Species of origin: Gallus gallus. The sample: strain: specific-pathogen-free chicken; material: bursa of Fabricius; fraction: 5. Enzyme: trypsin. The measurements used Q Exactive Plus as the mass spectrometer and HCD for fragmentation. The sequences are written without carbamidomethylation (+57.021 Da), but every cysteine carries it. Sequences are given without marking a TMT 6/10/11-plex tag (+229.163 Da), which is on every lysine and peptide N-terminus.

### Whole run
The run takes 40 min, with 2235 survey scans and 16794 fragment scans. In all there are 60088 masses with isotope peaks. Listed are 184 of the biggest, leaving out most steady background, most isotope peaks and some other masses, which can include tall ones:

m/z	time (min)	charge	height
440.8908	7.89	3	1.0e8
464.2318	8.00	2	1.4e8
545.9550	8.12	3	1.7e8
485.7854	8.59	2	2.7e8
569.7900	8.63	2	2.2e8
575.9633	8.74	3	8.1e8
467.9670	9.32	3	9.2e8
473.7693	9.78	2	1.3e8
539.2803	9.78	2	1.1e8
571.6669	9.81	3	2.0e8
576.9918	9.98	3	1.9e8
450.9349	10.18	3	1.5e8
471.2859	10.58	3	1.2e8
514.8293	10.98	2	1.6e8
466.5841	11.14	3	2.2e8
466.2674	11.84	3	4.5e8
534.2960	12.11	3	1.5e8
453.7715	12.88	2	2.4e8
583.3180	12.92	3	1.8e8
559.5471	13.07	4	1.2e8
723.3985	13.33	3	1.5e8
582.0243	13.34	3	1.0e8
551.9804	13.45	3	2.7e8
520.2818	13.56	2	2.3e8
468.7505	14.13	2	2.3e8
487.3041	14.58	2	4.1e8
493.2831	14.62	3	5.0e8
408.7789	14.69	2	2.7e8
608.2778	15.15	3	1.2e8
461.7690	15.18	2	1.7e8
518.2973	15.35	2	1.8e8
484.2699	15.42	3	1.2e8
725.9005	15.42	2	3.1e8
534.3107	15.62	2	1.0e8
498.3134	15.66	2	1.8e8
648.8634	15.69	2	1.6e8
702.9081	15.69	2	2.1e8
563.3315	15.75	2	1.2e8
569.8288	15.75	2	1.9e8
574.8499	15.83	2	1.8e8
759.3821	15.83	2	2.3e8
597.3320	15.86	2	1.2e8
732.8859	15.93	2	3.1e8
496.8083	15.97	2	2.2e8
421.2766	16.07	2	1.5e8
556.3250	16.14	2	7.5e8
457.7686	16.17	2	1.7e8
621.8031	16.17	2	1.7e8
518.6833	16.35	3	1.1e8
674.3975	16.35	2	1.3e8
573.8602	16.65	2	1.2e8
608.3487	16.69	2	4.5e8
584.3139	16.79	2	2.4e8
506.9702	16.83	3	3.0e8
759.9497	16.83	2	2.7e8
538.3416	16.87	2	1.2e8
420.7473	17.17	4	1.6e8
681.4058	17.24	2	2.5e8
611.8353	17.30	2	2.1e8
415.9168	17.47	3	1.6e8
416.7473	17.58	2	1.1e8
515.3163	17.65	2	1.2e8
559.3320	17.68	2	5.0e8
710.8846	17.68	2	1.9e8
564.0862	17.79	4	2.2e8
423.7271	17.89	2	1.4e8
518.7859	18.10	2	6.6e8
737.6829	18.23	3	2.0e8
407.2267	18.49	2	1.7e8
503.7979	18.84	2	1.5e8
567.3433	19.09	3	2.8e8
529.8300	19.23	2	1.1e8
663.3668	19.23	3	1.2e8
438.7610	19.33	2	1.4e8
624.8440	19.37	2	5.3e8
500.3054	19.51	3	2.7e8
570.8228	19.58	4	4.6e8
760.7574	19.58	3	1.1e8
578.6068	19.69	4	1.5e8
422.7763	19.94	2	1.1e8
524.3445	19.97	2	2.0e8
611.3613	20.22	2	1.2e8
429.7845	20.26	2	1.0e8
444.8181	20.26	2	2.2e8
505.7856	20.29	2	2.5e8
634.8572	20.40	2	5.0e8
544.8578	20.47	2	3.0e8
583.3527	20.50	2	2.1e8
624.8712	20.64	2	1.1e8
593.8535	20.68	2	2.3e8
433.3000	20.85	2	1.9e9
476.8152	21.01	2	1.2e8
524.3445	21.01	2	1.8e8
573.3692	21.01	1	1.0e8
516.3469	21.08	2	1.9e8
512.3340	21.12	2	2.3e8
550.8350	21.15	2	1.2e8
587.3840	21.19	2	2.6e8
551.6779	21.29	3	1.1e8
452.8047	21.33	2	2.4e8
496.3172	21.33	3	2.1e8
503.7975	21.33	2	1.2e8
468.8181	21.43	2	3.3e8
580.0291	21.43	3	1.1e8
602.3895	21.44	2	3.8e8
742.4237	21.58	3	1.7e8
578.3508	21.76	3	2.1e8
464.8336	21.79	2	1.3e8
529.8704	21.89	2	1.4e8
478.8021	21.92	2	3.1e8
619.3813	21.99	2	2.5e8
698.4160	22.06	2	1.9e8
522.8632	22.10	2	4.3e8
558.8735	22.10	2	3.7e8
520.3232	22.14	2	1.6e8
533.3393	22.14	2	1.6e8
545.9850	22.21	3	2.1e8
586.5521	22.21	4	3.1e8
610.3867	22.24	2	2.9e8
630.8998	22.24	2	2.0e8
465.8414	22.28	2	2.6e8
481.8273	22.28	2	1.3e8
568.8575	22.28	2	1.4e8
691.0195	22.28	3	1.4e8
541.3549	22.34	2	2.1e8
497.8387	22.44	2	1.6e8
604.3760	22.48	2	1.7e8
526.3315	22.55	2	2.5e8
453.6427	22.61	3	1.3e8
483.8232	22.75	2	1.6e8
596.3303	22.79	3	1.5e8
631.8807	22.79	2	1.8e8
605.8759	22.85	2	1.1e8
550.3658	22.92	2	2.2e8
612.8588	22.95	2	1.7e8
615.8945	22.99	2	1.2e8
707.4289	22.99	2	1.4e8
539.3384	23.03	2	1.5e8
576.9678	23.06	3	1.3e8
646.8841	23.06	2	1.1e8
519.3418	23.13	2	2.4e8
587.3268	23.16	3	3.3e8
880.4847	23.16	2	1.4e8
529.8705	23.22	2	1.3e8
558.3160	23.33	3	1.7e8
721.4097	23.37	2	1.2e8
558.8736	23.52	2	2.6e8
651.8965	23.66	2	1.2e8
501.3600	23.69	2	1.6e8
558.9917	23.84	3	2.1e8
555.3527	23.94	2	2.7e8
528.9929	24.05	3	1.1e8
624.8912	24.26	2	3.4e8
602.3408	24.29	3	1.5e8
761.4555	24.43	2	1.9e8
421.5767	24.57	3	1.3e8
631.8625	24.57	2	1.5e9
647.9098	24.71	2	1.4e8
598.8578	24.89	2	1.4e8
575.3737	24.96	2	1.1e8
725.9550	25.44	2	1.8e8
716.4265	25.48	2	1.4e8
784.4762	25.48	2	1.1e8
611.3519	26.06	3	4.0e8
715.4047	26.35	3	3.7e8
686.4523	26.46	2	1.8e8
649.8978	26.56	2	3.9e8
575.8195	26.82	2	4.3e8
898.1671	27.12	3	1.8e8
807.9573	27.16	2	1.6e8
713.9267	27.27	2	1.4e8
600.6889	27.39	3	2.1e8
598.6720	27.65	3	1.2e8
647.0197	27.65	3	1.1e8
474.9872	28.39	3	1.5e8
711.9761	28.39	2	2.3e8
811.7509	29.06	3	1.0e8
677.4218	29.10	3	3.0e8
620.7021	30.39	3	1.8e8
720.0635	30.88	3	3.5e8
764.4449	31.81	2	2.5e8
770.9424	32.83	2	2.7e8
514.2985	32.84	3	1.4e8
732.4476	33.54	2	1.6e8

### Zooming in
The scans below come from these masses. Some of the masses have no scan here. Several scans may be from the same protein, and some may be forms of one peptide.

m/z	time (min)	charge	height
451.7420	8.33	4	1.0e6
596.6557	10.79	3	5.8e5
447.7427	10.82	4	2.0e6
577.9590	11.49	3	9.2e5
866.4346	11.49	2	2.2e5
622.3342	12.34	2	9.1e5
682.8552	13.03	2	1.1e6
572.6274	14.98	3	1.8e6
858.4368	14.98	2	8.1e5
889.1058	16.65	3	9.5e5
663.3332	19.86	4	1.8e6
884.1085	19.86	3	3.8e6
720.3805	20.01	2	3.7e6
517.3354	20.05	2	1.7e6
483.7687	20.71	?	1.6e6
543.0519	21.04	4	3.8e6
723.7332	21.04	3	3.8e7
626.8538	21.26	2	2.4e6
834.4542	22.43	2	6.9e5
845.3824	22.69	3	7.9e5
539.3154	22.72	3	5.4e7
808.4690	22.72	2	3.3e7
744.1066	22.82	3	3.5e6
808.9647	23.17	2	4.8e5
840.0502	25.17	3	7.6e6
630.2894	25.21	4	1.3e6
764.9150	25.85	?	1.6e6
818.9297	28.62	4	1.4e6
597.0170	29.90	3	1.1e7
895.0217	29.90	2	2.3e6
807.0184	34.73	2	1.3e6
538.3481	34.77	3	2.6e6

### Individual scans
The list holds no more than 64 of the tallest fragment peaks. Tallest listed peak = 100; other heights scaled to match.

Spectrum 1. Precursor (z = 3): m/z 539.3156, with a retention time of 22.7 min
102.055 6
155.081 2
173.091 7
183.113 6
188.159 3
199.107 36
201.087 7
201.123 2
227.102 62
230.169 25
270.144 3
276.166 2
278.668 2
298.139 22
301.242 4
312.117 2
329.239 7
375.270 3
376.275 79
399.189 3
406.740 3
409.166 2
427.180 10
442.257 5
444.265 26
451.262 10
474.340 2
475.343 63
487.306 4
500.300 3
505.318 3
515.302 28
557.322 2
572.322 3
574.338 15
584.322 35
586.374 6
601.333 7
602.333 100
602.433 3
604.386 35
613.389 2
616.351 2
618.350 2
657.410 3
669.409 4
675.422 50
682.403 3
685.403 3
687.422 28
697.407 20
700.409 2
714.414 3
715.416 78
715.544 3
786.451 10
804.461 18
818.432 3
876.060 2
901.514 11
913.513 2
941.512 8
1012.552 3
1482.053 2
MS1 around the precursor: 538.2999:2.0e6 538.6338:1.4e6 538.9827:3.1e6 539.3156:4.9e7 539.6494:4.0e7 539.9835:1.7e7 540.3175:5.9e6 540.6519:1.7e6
Peptide call: VDASLPEAEVK
Posterior probability: 99%
Could also be: n/a
Protein: AHNAK nucleoprotein 2 (AHNAK2, A0A8V0ZIT5)
Matched peaks: y1 (376.275); y2 (475.343); y3 (604.386); y4 (675.422); y5 (804.461); y6 (901.514); y6 2+ (451.262); b1 (329.239); b2 (444.265); b3 (515.302); b4 (602.333); b5 (715.416); b7 (941.512); b8 (1012.552); y3-H2O (586.374); y4-H2O (657.410); y5-H2O (786.451); y6-H2O 2+ (442.257); b4-H2O (584.322); b5-H2O (697.407); a1 (301.242); a3 (487.306); a4 (574.338); a5 (687.422); a7 (913.513); internal EA-CO (173.091); internal SL-H2O (183.113); internal PE-CO (199.107); internal EA (201.087); internal SL (201.123); internal PE (227.102); internal PEA (298.139); internal PEAE (427.180); immonium E (102.055); intact tag (230.169)

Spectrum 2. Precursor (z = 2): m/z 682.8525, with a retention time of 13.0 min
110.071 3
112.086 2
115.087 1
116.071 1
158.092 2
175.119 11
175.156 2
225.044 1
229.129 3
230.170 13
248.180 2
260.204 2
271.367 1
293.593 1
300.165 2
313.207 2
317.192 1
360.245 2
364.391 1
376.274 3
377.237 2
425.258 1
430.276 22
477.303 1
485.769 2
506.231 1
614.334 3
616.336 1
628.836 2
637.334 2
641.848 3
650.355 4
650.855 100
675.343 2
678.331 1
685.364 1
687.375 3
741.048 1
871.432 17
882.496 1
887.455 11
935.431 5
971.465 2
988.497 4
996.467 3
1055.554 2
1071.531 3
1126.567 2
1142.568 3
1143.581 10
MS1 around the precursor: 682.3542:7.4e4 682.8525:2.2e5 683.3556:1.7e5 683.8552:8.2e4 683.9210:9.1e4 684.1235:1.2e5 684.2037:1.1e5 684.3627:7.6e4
Peptide call: M(ox)TAEAADIAAR
Posterior probability: 99%
Could also be: n/a
Protein: AHNAK nucleoprotein 2 (AHNAK2, A0A8V0ZIT5)
Matched peaks: y1 (175.119); y3 (317.192); y4 (430.276); y6 (616.336); y7 (687.375); y9 (887.455); y10 (988.497); b4 (678.331); b7 (935.431); y1-NH3 (158.092); y2-NH3 (229.129); y3-NH3 (300.165); b4-CH4SO (614.334); b7-CH4SO (871.432); b9-CH4SO (1055.554); prec-CH4SO 2+ (650.855); immonium R-NH3 (112.086); intact tag (230.170)

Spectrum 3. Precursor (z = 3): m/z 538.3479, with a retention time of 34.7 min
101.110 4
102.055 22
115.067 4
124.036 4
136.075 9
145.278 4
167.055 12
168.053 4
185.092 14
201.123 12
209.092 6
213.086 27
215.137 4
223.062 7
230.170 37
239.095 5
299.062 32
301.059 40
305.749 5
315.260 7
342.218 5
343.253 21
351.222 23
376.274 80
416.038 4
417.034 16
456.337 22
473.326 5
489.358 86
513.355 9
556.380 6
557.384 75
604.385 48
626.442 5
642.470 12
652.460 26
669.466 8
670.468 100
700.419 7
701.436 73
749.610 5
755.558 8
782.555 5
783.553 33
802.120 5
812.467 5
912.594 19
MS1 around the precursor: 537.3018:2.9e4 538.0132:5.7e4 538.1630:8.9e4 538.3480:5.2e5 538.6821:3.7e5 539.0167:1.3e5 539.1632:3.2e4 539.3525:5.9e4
Peptide call: ILTLIEPDIK
Posterior probability: 99%
Could also be: n/a
Protein: AHNAK nucleoprotein 2 (AHNAK2, A0A8V0ZIT5)
Matched peaks: y1 (376.274); y2 (489.358); y3 (604.385); y4 (701.436); y4 2+ (351.222); b1 (343.253); b2 (456.337); b3 (557.384); b4 (670.468); b5 (783.553); b6 (912.594); y4-H2O 2+ (342.218); y5-H2O (812.467); b4-H2O (652.460); a1 (315.260); a4 (642.470); a5 (755.558); internal PD-CO (185.092); internal PD (213.086); internal LT (215.137); immonium E (102.055); intact tag (230.170)

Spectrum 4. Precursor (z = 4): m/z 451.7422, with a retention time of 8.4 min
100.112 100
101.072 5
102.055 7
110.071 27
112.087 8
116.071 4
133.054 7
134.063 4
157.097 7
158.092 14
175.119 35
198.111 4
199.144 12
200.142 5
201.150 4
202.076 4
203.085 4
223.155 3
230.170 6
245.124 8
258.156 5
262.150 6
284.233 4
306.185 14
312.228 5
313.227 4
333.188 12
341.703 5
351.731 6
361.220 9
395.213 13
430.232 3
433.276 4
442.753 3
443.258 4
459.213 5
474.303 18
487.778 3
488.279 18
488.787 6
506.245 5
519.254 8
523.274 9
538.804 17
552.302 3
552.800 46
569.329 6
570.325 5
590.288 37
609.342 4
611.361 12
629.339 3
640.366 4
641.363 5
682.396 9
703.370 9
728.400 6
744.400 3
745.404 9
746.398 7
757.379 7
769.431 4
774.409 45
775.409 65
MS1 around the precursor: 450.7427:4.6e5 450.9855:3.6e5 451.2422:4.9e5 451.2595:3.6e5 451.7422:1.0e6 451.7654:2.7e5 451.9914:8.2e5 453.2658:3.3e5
Peptide call: KDSDAEIQHM(ox)R
Posterior probability: 95%
Could also be: n/a
Protein: Biorientation of chromosomes in cell division 1 like 1 (BOD1L1, A0A8V0Y0I4)
Matched peaks: y1 (175.119); y3 (459.213); b2 2+ (351.731); b5 2+ (488.279); b6 2+ (552.800); b7 2+ (609.342); y1-NH3 (158.092); y2-CH4SO (258.156); y3-CH4SO (395.213); y4-CH4SO (523.274); immonium Q (101.072); immonium E (102.055); immonium H (110.071); immonium R-NH3 (112.087); intact tag (230.170)

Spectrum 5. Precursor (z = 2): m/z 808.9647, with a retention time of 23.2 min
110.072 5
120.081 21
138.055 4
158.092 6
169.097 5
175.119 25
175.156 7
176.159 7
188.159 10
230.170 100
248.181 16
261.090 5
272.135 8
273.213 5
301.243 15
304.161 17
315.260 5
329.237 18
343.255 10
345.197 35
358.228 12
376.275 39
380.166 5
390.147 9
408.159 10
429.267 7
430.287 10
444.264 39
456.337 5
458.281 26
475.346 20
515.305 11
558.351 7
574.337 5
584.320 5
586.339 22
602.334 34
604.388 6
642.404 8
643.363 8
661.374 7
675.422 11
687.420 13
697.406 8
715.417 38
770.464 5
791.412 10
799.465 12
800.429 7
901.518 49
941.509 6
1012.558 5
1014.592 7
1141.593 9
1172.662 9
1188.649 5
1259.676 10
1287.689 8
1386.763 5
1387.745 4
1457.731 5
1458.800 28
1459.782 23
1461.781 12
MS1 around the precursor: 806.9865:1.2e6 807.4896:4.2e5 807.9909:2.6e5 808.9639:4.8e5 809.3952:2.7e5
Peptide call: VDASLPEAEVK isolated at M+1
Posterior probability: 90%
Could also be: n/a
Protein: AHNAK nucleoprotein 2 (AHNAK2, A0A8V0ZIT5)
Matched peaks: y1 (376.275); y2 (475.346); y3 (604.388); y4 (675.422); y6 (901.518); y7 (1014.592); y9 (1172.662); y10 (1287.689); b1 (329.237); b2 (444.264); b3 (515.305); b4 (602.334); b5 (715.417); b7 (941.509); b8 (1012.558); b9 (1141.593); b4-H2O (584.320); b5-H2O (697.406); a1 (301.243); a4 (574.337); a5 (687.420); prec-H2O 2+ (799.465); intact tag (230.170)

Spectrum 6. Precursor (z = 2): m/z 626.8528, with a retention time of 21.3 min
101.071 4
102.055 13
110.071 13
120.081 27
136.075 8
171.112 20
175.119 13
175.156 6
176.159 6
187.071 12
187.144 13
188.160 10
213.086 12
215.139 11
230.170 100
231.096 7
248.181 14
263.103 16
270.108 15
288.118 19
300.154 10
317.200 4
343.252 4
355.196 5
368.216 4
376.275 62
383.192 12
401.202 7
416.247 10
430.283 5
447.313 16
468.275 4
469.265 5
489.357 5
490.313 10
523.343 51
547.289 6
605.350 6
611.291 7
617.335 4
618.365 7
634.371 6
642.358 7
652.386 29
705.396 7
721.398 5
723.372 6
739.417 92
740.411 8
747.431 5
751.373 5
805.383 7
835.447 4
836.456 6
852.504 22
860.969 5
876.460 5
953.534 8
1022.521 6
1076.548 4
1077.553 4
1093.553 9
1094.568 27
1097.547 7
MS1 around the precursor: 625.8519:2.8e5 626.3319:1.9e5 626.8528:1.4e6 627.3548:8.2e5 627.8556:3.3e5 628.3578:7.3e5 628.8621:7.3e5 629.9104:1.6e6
Peptide call: no peptide assigned

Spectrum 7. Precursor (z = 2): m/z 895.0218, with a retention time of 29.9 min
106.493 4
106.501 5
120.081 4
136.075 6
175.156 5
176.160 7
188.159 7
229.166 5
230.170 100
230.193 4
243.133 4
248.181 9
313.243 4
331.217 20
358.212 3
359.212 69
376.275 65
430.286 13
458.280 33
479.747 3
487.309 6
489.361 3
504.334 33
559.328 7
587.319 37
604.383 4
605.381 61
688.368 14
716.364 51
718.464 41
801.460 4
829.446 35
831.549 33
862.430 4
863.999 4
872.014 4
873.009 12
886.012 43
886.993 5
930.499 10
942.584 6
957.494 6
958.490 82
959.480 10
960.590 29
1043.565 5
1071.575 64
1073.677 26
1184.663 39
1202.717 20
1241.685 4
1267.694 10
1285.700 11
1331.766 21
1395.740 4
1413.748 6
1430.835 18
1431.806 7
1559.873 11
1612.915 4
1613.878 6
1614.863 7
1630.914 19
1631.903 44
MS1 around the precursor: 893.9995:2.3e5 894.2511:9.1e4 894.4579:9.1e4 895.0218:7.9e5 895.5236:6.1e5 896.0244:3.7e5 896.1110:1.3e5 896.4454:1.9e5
Peptide call: EVEELELLTQK
Posterior probability: 99%
Could also be: n/a
Protein: Zyxin (ZYX, Q04584)
Matched peaks: y1 (376.275); y2 (504.334); y3 (605.381); y4 (718.464); y5 (831.549); y6 (960.590); y7 (1073.677); y8 (1202.717); y9 (1331.766); y10 (1430.835); b1 (359.212); b2 (458.280); b3 (587.319); b4 (716.364); b5 (829.446); b6 (958.490); b7 (1071.575); b8 (1184.663); b9 (1285.700); y2-NH3 (487.309); y6-H2O (942.584); b9-H2O (1267.694); b10-H2O (1395.740); a1 (331.217); a2 (430.286); a3 (559.328); a4 (688.368); a6 (930.499); prec-H2O 2+ (886.012); internal EL (243.133); intact tag (230.170)

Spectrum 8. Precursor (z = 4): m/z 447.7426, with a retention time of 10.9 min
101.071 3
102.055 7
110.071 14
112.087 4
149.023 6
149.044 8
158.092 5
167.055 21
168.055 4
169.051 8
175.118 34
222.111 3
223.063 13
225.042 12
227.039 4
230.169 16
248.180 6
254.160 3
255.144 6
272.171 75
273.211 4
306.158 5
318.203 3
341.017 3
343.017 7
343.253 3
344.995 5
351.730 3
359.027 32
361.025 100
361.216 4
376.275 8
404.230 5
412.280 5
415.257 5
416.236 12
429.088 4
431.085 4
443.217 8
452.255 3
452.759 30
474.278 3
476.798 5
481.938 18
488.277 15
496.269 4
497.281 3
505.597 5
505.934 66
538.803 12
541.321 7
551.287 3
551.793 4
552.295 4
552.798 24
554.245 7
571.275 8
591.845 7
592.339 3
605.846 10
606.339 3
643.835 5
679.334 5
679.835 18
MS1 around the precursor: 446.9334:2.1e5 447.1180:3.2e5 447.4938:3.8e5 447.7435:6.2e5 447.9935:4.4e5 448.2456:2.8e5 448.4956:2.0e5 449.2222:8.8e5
Compared with scan 4, the neutral mass is about 16.00 Da lighter. The peaks in common include that scan's b2 2+, b5 2+, b6 2+ and y1. Moved by the same mass: that scan's y3 to 443.217.
Peptide call: KDSDAEIQHMR
Posterior probability: 99%
Could also be: n/a
Protein: Biorientation of chromosomes in cell division 1 like 1 (BOD1L1, A0A8V0Y0I4)
Matched peaks: y1 (175.118); y2 (306.158); y3 (443.217); y3 2+ (222.111); y4 (571.275); b2 2+ (351.730); b4 2+ (452.759); b5 2+ (488.277); b6 2+ (552.798); y1-NH3 (158.092); y4-NH3 (554.245); immonium Q (101.071); immonium E (102.055); immonium H (110.071); immonium R-NH3 (112.087); intact tag (230.169)

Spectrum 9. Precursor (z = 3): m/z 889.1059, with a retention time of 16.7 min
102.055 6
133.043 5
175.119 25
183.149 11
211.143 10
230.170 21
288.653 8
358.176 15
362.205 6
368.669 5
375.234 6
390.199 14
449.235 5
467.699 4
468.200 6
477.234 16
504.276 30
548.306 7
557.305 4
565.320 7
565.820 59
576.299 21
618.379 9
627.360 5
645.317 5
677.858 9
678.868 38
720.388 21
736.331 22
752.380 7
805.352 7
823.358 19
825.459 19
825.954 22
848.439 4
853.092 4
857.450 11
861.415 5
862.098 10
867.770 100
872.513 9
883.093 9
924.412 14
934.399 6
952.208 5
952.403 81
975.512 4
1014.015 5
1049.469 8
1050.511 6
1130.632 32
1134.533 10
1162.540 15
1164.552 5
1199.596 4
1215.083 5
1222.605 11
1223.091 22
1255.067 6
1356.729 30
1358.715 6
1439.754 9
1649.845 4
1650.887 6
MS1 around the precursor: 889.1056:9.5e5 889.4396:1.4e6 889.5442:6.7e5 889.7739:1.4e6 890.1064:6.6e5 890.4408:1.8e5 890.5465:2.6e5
Peptide call: CSVCSEPIM(ox)PEPGKDETVR
Posterior probability: 99%
Could also be: n/a
Protein: Zyxin (ZYX, Q04584)
Matched peaks: y1 (175.119); y3 (375.234); y4 (504.276); y8 (1130.632); y8 2+ (565.820); y10 (1356.729); y10 2+ (678.868); y11 2+ (752.380); y13 2+ (857.450); b1 (390.199); b2 (477.234); b3 (576.299); b4 (736.331); b5 (823.358); b6 (952.403); b8 (1162.540); y8-NH3 2+ (557.305); y11-CH4SO 2+ (720.388); y13-CH4SO 2+ (825.459); b5-H2O (805.352); b6-H2O (934.399); a1 (362.205); a2 (449.235); a3 (548.306); a6 (924.412); prec-CH4SO 3+ (867.770); prec-H2O 3+ (883.093); internal PI-CO (183.149); internal PI (211.143); internal PIM(ox) (358.176); internal PGKD (627.360); immonium E (102.055); immonium C(cam) (133.043); intact tag (230.170); y13-CH4SO 2+ M+1 (825.954)

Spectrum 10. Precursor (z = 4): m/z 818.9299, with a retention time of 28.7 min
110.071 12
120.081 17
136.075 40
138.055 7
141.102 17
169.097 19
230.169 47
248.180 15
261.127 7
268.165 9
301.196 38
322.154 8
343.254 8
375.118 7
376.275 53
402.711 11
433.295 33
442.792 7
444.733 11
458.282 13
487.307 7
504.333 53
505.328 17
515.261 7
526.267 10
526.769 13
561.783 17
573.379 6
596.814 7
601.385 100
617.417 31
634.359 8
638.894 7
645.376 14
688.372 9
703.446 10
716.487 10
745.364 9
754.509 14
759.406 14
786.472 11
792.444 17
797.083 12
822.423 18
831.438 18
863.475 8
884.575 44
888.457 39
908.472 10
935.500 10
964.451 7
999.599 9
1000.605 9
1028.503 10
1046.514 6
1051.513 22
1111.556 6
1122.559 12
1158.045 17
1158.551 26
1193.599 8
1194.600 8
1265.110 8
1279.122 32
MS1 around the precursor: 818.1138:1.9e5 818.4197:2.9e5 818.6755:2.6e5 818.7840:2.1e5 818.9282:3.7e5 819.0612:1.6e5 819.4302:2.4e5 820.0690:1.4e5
Peptide call: IDTEAEGTVADDQGPRPAFDLEIPAGK isolated at M+2
Posterior probability: 99%
Could also be: n/a
Protein: AHNAK nucleoprotein 2 (AHNAK2, A0A8V0ZIT5)
Matched peaks: y1 (376.275); y2 (433.295); y3 (504.333); y4 (601.385); y4 2+ (301.196); y10 2+ (645.376); b1 (343.254); b2 (458.282); b4 (688.372); b5 (759.406); b6 (888.457); b8 (1046.514); b20 2+ (1158.045); b22 2+ (1279.122); y3-NH3 (487.307); b8-H2O (1028.503); internal PA-CO (141.102); internal PA (169.097); immonium F (120.081); intact tag (230.169); b20 2+ M+1 (1158.551)

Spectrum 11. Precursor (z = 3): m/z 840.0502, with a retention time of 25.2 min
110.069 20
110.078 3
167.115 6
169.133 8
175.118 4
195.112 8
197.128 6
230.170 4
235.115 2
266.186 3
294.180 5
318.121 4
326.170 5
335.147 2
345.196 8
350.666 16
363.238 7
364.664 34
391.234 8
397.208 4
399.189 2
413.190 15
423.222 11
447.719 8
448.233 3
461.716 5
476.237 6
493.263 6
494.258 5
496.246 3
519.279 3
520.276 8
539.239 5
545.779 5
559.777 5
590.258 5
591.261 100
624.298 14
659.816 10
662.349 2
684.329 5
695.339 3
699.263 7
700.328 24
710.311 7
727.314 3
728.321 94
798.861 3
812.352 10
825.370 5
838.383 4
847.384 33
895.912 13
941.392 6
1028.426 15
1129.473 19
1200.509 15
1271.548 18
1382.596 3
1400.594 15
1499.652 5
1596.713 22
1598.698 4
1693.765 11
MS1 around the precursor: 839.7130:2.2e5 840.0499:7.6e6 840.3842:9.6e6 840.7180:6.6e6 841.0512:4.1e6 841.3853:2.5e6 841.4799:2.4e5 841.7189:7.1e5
Peptide call: DMDHPPPVEAATSELCGFCR
Posterior probability: 99%
Could also be: n/a
Protein: Zyxin (ZYX, Q04584)
Matched peaks: y1 (175.118); y2 (335.147); y4 (539.239); y5 (699.263); y6 (812.352); y7 (941.392); y8 (1028.426); y9 (1129.473); y10 (1200.509); y11 (1271.548); y12 (1400.594); y13 (1499.652); y14 (1596.713); y14 2+ (798.861); y15 (1693.765); y15 2+ (847.384); y16 2+ (895.912); b1 (345.196); b2 (476.237); b3 (591.261); b4 (728.321); b4 2+ (364.664); b5 (825.370); b5 2+ (413.190); b6 2+ (461.716); b8 2+ (559.777); b9 2+ (624.298); b10 2+ (659.816); b11 2+ (695.339); y2-NH3 (318.121); y15-H2O 2+ (838.383); b4-H2O (710.311); a4 (700.328); internal PV-CO (169.133); internal PP (195.112); internal PV (197.128); internal PPV (294.180); internal PVE (326.170); internal PPPV (391.234); internal PVEA (397.208); internal PPVE (423.222); internal PPVEA (494.258); internal PPPVE (520.276); immonium H (110.069); intact tag (230.170)

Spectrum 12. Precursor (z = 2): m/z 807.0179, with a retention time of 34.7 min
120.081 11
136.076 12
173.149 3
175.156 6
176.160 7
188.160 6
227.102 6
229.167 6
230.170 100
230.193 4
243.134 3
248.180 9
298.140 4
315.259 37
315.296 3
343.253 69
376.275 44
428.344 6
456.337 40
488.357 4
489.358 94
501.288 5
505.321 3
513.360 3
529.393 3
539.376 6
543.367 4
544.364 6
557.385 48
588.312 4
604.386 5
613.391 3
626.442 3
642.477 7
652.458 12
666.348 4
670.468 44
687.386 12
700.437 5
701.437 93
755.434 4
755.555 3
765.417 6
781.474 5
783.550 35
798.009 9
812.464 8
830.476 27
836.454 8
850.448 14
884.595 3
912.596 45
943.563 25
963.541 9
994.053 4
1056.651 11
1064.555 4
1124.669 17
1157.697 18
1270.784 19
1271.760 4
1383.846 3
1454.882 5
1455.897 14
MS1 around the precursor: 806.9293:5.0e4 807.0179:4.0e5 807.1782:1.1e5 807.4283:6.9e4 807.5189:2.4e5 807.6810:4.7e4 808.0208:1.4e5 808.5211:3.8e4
The same neutral mass as scan 3, in a different charge state and at about the same time. The peaks in common include scan 3's b3, b4, b5, b6, y1, y2, y3 and y4.
Peptide call: ILTLIEPDIK
Posterior probability: 99%
Could also be: n/a
Protein: AHNAK nucleoprotein 2 (AHNAK2, A0A8V0ZIT5)
Matched peaks: y1 (376.275); y2 (489.358); y3 (604.386); y4 (701.437); y5 (830.476); y6 (943.563); y7 (1056.651); y8 (1157.697); y9 (1270.784); b1 (343.253); b2 (456.337); b3 (557.385); b4 (670.468); b5 (783.550); b6 (912.596); b8 (1124.669); y5-H2O (812.464); b3-H2O (539.376); b4-H2O (652.458); a1 (315.259); a2 (428.344); a3 (529.393); a4 (642.477); a5 (755.555); a6 (884.595); prec-H2O 2+ (798.009); internal EP (227.102); internal IE (243.134); intact tag (230.170)

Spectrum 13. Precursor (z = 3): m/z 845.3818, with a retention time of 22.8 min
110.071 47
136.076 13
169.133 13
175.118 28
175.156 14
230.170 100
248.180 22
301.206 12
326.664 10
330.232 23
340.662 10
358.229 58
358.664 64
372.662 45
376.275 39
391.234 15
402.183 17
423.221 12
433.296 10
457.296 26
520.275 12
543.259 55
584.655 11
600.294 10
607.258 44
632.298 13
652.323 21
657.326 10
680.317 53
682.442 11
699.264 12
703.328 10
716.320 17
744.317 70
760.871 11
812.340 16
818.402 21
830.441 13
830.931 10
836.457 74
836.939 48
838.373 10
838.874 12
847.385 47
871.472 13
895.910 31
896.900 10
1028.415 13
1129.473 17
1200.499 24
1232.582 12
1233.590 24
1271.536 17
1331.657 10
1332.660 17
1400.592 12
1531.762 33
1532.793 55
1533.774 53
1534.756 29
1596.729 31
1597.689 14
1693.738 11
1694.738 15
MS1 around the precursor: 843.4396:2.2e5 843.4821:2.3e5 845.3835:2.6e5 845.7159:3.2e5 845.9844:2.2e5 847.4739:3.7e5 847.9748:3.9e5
Against scan 11, this peptide measures about 15.99 Da heavier. The peaks in common include scan 11's y9, y10, y11, y12, y14, y15, y15 2+ and y16 2+. Shifted by that mass, divided by the ion's charge: that scan's b3 to 607.258, b4 to 744.317, b4 2+ to 372.662, b9 2+ to 632.298, b11 2+ to 703.328.
Peptide call: DM(ox)DHPPPVEAATSELCGFCR
Posterior probability: 99%
Could also be: n/a
Protein: Zyxin (ZYX, Q04584)
Matched peaks: y1 (175.118); y5 (699.264); y6 (812.340); y8 (1028.415); y9 (1129.473); y10 (1200.499); y11 (1271.536); y12 (1400.592); y14 (1596.729); y15 (1693.738); y15 2+ (847.385); y16 2+ (895.910); b3 (607.258); b4 (744.317); b4 2+ (372.662); b9 2+ (632.298); b11 2+ (703.328); y15-H2O 2+ (838.373); y15-NH3 2+ (838.874); b3-CH4SO (543.259); b4-CH4SO (680.317); a4 (716.320); internal PPPV (391.234); internal PPVE (423.221); internal PPPVE (520.275); immonium H (110.071); intact tag (230.170); y15 M+1 (1694.738)

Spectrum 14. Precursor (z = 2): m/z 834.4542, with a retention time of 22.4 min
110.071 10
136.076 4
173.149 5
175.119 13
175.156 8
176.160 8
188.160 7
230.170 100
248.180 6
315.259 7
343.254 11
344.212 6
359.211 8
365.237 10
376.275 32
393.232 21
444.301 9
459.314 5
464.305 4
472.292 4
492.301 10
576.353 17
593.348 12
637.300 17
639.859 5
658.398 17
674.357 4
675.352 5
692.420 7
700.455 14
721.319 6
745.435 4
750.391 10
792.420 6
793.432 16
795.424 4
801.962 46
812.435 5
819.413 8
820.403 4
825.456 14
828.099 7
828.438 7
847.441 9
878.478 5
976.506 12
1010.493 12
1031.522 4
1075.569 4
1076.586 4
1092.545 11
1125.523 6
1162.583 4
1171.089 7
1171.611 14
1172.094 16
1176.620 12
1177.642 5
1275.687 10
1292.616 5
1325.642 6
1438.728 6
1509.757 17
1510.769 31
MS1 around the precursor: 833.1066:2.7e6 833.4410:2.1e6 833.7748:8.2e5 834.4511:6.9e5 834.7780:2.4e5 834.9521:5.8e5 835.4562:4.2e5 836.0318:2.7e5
Peptide call: LTVDSMTDAEK
Posterior probability: 99%
Could also be: n/a
Protein: Biorientation of chromosomes in cell division 1 like 1 (BOD1L1, A0A8V0Y0I4)
Matched peaks: y1 (376.275); y3 (576.353); y5 (792.420); y7 (1010.493); y8 (1125.523); y10 (1325.642); b1 (343.254); b2 (444.301); b4 (658.398); b5 (745.435); b8 (1092.545); b10 (1292.616); y4-NH3 (674.357); a1 (315.259); prec-H2O 2+ (825.456); intact tag (230.170)

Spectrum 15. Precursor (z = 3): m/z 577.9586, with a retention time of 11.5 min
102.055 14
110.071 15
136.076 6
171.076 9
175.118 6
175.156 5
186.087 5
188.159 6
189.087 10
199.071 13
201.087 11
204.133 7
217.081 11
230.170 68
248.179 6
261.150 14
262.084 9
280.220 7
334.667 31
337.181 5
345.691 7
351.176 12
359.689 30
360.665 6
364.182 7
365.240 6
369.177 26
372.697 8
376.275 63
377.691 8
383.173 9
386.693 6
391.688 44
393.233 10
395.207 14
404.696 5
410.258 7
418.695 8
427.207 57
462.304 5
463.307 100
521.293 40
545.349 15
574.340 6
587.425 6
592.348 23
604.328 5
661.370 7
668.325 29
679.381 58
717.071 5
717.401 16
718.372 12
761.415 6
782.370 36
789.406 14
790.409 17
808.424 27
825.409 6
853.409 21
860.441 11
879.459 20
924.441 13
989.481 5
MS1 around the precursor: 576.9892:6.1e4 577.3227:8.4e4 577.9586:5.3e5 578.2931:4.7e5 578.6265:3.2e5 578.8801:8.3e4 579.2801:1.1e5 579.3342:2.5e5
Peptide call: YQM(ox)NAAESESK
Posterior probability: 99%
Could also be: n/a
Protein: AHNAK nucleoprotein 2 (AHNAK2, A0A8V0ZIT5)
Matched peaks: y1 (376.275); y2 (463.307); y3 (592.348); y4 (679.381); y5 (808.424); y6 (879.459); b1 (393.233); b2 (521.293); b3 (668.325); b4 (782.370); b5 (853.409); b6 (924.441); y3-H2O (574.340); y4-H2O (661.370); y5-H2O (790.409); b3-CH4SO (604.328); b4-CH4SO (718.372); b5-CH4SO (789.406); b6-CH4SO (860.441); b7-CH4SO (989.481); a1 (365.240); a5 (825.409); internal NA (186.087); internal ES-CO (189.087); internal ES-H2O (199.071); internal AE (201.087); internal ES (217.081); internal M(ox)N (262.084); immonium E (102.055); immonium Y (136.076); intact tag (230.170)

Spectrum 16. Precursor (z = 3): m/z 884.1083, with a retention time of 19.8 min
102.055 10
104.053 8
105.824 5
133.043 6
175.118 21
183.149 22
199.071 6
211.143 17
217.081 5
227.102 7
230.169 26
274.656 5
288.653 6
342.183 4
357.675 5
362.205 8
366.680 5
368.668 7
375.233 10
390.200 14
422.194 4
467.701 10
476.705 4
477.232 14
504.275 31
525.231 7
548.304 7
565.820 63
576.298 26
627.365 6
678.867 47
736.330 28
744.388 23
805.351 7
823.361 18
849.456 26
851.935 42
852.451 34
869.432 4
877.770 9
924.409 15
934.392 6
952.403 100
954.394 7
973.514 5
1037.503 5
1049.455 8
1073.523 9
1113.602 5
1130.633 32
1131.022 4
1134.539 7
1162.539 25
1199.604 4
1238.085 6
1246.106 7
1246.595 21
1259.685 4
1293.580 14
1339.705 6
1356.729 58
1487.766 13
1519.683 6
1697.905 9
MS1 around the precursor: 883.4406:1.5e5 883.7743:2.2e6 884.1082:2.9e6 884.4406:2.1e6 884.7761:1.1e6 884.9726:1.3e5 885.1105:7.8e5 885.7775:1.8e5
Peptide call: CSVCSEPIMPEPGKDETVR isolated at M+1
Posterior probability: 99%
Could also be: n/a
Protein: Zyxin (ZYX, Q04584)
Matched peaks: y1 (175.118); y3 (375.233); y4 (504.275); y8 (1130.633); y8 2+ (565.820); y9 (1259.685); y10 (1356.729); y10 2+ (678.867); y11 (1487.766); y11 2+ (744.388); y13 (1697.905); y13 2+ (849.456); y16 2+ (1037.503); b1 (390.200); b2 (477.232); b3 (576.298); b4 (736.330); b5 (823.361); b6 (952.403); b7 (1049.455); b8 (1162.539); b9 (1293.580); b11 (1519.683); b15 2+ (1073.523); y8-NH3 (1113.602); y10-NH3 (1339.705); b5-H2O (805.351); b6-H2O (934.392); a1 (362.205); a3 (548.304); a6 (924.409); a8 (1134.539); prec-H2O 3+ (877.770); internal PI-CO (183.149); internal SE-H2O (199.071); internal PI (211.143); internal SE (217.081); internal EP (227.102); internal PIM (342.183); internal PGKD (627.365); immonium E (102.055); immonium M (104.053); immonium C(cam) (133.043); intact tag (230.169)

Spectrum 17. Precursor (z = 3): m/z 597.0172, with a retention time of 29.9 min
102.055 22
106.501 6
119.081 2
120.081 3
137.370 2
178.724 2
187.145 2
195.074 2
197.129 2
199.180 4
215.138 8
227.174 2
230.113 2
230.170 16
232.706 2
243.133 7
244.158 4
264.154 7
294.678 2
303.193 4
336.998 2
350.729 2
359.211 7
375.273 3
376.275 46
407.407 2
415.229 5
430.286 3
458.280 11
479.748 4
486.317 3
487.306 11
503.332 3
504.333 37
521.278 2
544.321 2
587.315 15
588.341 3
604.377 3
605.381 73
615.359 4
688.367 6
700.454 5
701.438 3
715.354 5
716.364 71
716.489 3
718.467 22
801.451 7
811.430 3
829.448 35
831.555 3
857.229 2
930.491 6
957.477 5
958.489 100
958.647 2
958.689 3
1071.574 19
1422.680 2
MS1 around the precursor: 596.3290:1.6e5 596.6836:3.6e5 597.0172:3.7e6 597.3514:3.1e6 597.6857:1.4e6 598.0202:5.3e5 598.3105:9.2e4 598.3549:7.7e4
The same neutral mass as scan 7, in a different charge state and at about the same time. Shared peaks include that scan's b5, b6, b7, y1, y2, y3, y4 and y5.
Peptide call: EVEELELLTQK
Posterior probability: 99%
Could also be: n/a
Protein: Zyxin (ZYX, Q04584)
Matched peaks: y1 (376.275); y2 (504.333); y3 (605.381); y3 2+ (303.193); y4 (718.467); y5 (831.555); b1 (359.211); b2 (458.280); b4 (716.364); b5 (829.448); b6 (958.489); b7 (1071.574); y2-NH3 (487.306); y2-NH3 2+ (244.158); y3-NH3 2+ (294.678); y4-H2O (700.454); y4-NH3 (701.438); y4-H2O 2+ (350.729); b5-H2O (811.430); a2 (430.286); a4 (688.367); a5 (801.451); a6 (930.491); internal LT-CO (187.145); internal LT-H2O (197.129); internal LL-CO (199.180); internal LT (215.138); internal LL (227.174); internal TQ (230.113); internal EL (243.133); immonium E (102.055); intact tag (230.170)

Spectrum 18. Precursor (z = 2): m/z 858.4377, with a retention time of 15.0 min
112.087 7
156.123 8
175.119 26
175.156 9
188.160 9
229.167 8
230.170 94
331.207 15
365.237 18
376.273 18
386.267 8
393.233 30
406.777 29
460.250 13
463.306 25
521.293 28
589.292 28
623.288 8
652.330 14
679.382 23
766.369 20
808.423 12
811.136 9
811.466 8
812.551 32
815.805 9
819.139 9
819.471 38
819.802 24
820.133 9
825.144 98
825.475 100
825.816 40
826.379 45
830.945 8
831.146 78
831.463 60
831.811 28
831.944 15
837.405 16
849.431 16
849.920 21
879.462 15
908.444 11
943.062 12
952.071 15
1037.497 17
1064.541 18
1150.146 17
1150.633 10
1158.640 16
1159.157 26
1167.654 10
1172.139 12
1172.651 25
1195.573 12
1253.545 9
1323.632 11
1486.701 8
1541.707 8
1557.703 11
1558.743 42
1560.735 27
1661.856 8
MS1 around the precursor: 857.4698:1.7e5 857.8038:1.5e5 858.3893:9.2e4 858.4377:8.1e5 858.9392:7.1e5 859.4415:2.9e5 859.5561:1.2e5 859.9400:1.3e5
Compared with scan 15, the neutral mass is about 15.99 Da lighter. The peaks in common include scan 15's b1, b2, y1, y2, y4, y5 and y6. Shifted by that mass: that scan's b3 to 652.330, b4 to 766.369, b5 to 837.405, b6 to 908.444.
Peptide call: YQMNAAESESK
Posterior probability: 99%
Could also be: n/a
Protein: AHNAK nucleoprotein 2 (AHNAK2, A0A8V0ZIT5)
Matched peaks: y1 (376.273); y2 (463.306); y4 (679.382); y5 (808.423); y6 (879.462); y8 (1064.541); y9 (1195.573); y10 (1323.632); b1 (393.233); b2 (521.293); b3 (652.330); b4 (766.369); b5 (837.405); b6 (908.444); b7 (1037.497); b9 (1253.545); y9-H2O 2+ (589.292); a1 (365.237); prec-H2O 2+ (849.431); prec-NH3 2+ (849.920); intact tag (230.170)

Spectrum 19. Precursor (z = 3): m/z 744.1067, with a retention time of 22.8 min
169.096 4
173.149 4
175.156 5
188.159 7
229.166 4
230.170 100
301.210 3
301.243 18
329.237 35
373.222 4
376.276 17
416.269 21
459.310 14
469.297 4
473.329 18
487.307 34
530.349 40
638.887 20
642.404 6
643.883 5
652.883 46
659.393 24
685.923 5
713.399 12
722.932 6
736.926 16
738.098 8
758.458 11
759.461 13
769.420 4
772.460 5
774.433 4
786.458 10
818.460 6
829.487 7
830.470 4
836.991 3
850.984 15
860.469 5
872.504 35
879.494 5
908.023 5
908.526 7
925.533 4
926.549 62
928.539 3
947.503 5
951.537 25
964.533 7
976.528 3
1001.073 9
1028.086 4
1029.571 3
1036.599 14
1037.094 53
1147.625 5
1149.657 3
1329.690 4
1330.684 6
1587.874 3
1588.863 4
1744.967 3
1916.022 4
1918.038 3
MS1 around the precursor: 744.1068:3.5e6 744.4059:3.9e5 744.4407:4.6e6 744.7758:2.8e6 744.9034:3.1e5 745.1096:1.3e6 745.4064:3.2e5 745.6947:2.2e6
Peptide call: VSAPEFSKPAVEGPK
Posterior probability: 99%
Could also be: n/a
Protein: AHNAK nucleoprotein 2 (AHNAK2, A0A8V0ZIT5)
Matched peaks: y1 (376.276); y2 (473.329); y3 (530.349); y4 (659.393); y5 (758.458); y7 (926.549); y8 2+ (642.404); y9 2+ (685.923); y10 2+ (759.461); y12 2+ (872.504); y13 2+ (908.023); y14 2+ (951.537); b1 (329.237); b2 (416.269); b3 (487.307); b5 (713.399); b6 (860.469); b7 (947.503); b8 2+ (652.883); b10 2+ (736.926); b11 2+ (786.458); b12 2+ (850.984); b13 2+ (879.494); b3-H2O (469.297); b8-H2O 2+ (643.883); a1 (301.243); a3 (459.310); prec-H2O 3+ (738.098); internal AP (169.096); internal PEFSK (818.460); intact tag (230.170); y13 2+ M+1 (908.526)

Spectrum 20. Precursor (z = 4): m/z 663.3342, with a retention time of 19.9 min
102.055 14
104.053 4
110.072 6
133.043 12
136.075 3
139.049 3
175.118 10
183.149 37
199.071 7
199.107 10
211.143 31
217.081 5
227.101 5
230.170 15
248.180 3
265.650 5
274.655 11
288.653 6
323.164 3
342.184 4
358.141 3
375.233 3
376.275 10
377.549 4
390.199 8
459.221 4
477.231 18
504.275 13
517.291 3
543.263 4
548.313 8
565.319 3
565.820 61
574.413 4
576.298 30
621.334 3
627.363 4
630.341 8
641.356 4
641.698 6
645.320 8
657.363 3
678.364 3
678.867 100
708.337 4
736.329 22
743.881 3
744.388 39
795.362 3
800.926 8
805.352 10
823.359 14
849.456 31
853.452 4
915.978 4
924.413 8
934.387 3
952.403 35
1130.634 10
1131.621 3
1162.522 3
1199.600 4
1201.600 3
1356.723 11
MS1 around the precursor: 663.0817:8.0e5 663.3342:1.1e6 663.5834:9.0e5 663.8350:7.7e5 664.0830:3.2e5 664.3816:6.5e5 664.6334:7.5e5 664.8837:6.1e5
Peptide call: CSVCSEPIMPEPGKDETVR isolated at M+1
Posterior probability: 99%
Could also be: n/a
Protein: Zyxin (ZYX, Q04584)
Matched peaks: y1 (175.118); y3 (375.233); y4 (504.275); y7 2+ (517.291); y8 (1130.634); y8 2+ (565.820); y8 3+ (377.549); y9 2+ (630.341); y10 (1356.723); y10 2+ (678.867); y11 2+ (744.388); y12 2+ (800.926); y13 2+ (849.456); b1 (390.199); b2 (477.231); b3 (576.298); b4 (736.329); b5 (823.359); b6 (952.403); y9-H2O 2+ (621.334); b2-H2O (459.221); b5-H2O (805.352); b6-H2O (934.387); a4 (708.337); a5 (795.362); a6 (924.413); internal PI-CO (183.149); internal SE-H2O (199.071); internal EP-CO (199.107); internal PI (211.143); internal SE (217.081); internal EP (227.101); internal PIM (342.184); internal MPE (358.141); internal PGKD (627.363); internal PEPGKD (853.452); immonium E (102.055); immonium M (104.053); immonium C(cam) (133.043); intact tag (230.170)

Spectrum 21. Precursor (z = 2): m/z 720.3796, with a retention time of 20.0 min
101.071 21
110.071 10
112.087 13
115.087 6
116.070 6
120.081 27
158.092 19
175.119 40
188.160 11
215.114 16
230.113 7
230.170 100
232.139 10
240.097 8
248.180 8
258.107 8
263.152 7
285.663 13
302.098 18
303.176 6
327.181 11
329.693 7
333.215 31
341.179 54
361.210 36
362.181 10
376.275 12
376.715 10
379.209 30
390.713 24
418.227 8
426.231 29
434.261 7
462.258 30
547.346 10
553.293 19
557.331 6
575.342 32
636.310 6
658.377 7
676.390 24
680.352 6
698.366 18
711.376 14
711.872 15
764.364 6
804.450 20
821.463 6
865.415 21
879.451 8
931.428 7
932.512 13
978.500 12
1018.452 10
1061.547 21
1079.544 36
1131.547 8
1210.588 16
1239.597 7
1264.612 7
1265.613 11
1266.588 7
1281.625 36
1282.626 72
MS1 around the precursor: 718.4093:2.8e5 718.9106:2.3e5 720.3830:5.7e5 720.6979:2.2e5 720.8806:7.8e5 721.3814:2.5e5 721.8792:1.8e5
Peptide call: MTITQQEFGR
Posterior probability: 99%
Could also be: n/a
Protein: 26S proteasome non-ATPase regulatory subunit 4 (RCJMB04_31h10, Q5ZI14)
Matched peaks: y1 (175.119); y2 (232.139); y3 (379.209); y5 (636.310); y6 (764.364); y7 (865.415); y8 (978.500); y9 (1079.544); b1 (361.210); b2 (462.258); b3 (575.342); b4 (676.390); b5 (804.450); b6 (932.512); b7 (1061.547); y1-NH3 (158.092); y2-NH3 (215.114); y3-NH3 (362.181); b3-H2O (557.331); b4-H2O (658.377); a1 (333.215); a2 (434.261); a3 (547.346); prec-H2O 2+ (711.376); prec-NH3 2+ (711.872); internal TQ (230.113); internal QE-H2O (240.097); internal QE (258.107); immonium Q (101.071); immonium R-NH3 (112.087); immonium F (120.081); intact tag (230.170)

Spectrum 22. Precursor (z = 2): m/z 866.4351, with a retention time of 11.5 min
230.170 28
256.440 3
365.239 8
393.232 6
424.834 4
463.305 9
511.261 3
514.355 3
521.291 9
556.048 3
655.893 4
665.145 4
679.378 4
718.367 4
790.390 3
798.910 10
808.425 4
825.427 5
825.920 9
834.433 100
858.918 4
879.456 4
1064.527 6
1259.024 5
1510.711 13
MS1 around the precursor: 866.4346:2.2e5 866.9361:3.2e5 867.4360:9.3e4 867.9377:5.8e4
The same neutral mass as scan 15, at another charge and at about the same time. The peaks in common include that scan's b1, b2, y2, y4, y5 and y6.
Peptide call: YQM(ox)NAAESESK
Posterior probability: 99%
Could also be: n/a
Protein: AHNAK nucleoprotein 2 (AHNAK2, A0A8V0ZIT5)
Matched peaks: y2 (463.305); y4 (679.378); y5 (808.425); y6 (879.456); y8 (1064.527); b1 (393.232); b2 (521.291); b4-CH4SO (718.367); a1 (365.239); prec-CH4SO 2+ (834.433); intact tag (230.170)

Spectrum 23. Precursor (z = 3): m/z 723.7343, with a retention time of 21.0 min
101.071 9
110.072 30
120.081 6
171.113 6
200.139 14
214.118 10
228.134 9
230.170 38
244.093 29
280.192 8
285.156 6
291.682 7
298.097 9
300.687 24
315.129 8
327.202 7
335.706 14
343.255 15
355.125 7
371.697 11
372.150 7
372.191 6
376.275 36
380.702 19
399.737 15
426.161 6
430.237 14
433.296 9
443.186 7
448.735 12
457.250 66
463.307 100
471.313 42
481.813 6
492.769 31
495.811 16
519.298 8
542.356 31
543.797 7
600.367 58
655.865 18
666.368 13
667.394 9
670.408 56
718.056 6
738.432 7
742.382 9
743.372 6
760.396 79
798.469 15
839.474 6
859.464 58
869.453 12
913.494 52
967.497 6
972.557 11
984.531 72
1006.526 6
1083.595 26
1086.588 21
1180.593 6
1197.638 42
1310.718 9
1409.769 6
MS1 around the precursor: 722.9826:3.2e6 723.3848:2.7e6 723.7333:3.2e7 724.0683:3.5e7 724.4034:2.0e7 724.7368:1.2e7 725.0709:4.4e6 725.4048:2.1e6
Peptide call: LQAQQDAVNIVCHSK
Posterior probability: 99%
Could also be: n/a
Protein: 26S proteasome non-ATPase regulatory subunit 4 (RCJMB04_31h10, Q5ZI14)
Matched peaks: y1 (376.275); y2 (463.307); y3 (600.367); y3 2+ (300.687); y4 (760.396); y4 2+ (380.702); y5 (859.464); y5 2+ (430.237); y6 (972.557); y7 (1086.588); y7 2+ (543.797); b1 (343.255); b2 (471.313); b4 (670.408); b5 (798.469); b6 (913.494); b7 (984.531); b8 (1083.595); b9 (1197.638); b10 (1310.718); y3-H2O 2+ (291.682); y4-H2O (742.382); y4-NH3 (743.372); y4-H2O 2+ (371.697); y4-NH3 2+ (372.191); b7-NH3 (967.497); prec-NH3 3+ (718.056); internal AV (171.113); internal NI-CO (200.139); internal VN (214.118); internal NI (228.134); internal QD (244.093); internal AVN (285.156); internal CH (298.097); internal QDA (315.129); internal VNI (327.202); internal QQD (372.150); internal AQQD (443.186); immonium Q (101.071); immonium H (110.072); intact tag (230.170)

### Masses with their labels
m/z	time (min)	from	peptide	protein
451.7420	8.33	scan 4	KDSDAEIQHM(ox)R	BOD1L1
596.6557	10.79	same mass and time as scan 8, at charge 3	KDSDAEIQHMR	BOD1L1
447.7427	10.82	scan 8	KDSDAEIQHMR	BOD1L1
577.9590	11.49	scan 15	YQM(ox)NAAESESK	AHNAK2
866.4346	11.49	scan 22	YQM(ox)NAAESESK	AHNAK2
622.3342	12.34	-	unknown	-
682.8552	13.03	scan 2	M(ox)TAEAADIAAR	AHNAK2
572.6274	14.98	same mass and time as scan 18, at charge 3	YQMNAAESESK	AHNAK2
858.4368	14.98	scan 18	YQMNAAESESK	AHNAK2
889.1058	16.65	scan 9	CSVCSEPIM(ox)PEPGKDETVR	ZYX
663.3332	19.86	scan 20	CSVCSEPIMPEPGKDETVR isolated at M+1	ZYX
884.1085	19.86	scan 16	CSVCSEPIMPEPGKDETVR isolated at M+1	ZYX
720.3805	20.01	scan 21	MTITQQEFGR	26S proteasome non-ATPase regulatory subunit 4 (Q5ZI14)
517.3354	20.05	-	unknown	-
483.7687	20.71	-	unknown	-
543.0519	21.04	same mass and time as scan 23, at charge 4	LQAQQDAVNIVCHSK	26S proteasome non-ATPase regulatory subunit 4 (Q5ZI14)
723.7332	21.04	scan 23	LQAQQDAVNIVCHSK	26S proteasome non-ATPase regulatory subunit 4 (Q5ZI14)
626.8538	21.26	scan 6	unknown	-
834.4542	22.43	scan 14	LTVDSMTDAEK	BOD1L1
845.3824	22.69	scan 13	DM(ox)DHPPPVEAATSELCGFCR	ZYX
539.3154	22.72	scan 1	VDASLPEAEVK	AHNAK2
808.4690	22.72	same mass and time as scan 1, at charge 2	VDASLPEAEVK	AHNAK2
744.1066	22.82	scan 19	VSAPEFSKPAVEGPK	AHNAK2
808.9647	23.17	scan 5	VDASLPEAEVK isolated at M+1	AHNAK2
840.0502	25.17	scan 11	DMDHPPPVEAATSELCGFCR	ZYX
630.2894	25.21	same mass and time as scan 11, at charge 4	DMDHPPPVEAATSELCGFCR	ZYX
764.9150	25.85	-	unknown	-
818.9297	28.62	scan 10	IDTEAEGTVADDQGPRPAFDLEIPAGK isolated at M+2	AHNAK2
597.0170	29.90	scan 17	EVEELELLTQK	ZYX
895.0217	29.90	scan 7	EVEELELLTQK	ZYX
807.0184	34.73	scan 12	ILTLIEPDIK	AHNAK2
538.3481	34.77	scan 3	ILTLIEPDIK	AHNAK2

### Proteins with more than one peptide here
- Scans 1, 2, 3, 5, 10, 12, 15, 18, 19 and 22: 6 peptides of AHNAK nucleoprotein 2 (AHNAK2, A0A8V0ZIT5). These scans cover residues 326-336, 4975-4985, 5286-5300, 5540-5566, 5773-5783 and 6316-6325 of its 6687 residues.
- Scans 4, 8 and 14: 2 peptides of Biorientation of chromosomes in cell division 1 like 1 (BOD1L1, A0A8V0Y0I4). These scans cover residues 689-699 and 1931-1941 of its 3025 residues.
- Scans 7, 9, 11, 13, 16, 17 and 20: 3 peptides of Zyxin (ZYX, Q04584). These scans cover residues 323-333, 337-356 and 472-490 of its 542 residues.
- Scans 21 and 23: 2 peptides of 26S proteasome non-ATPase regulatory subunit 4 (RCJMB04_31h10, Q5ZI14). These scans cover residues 26-40 and 263-272 of its 376 residues.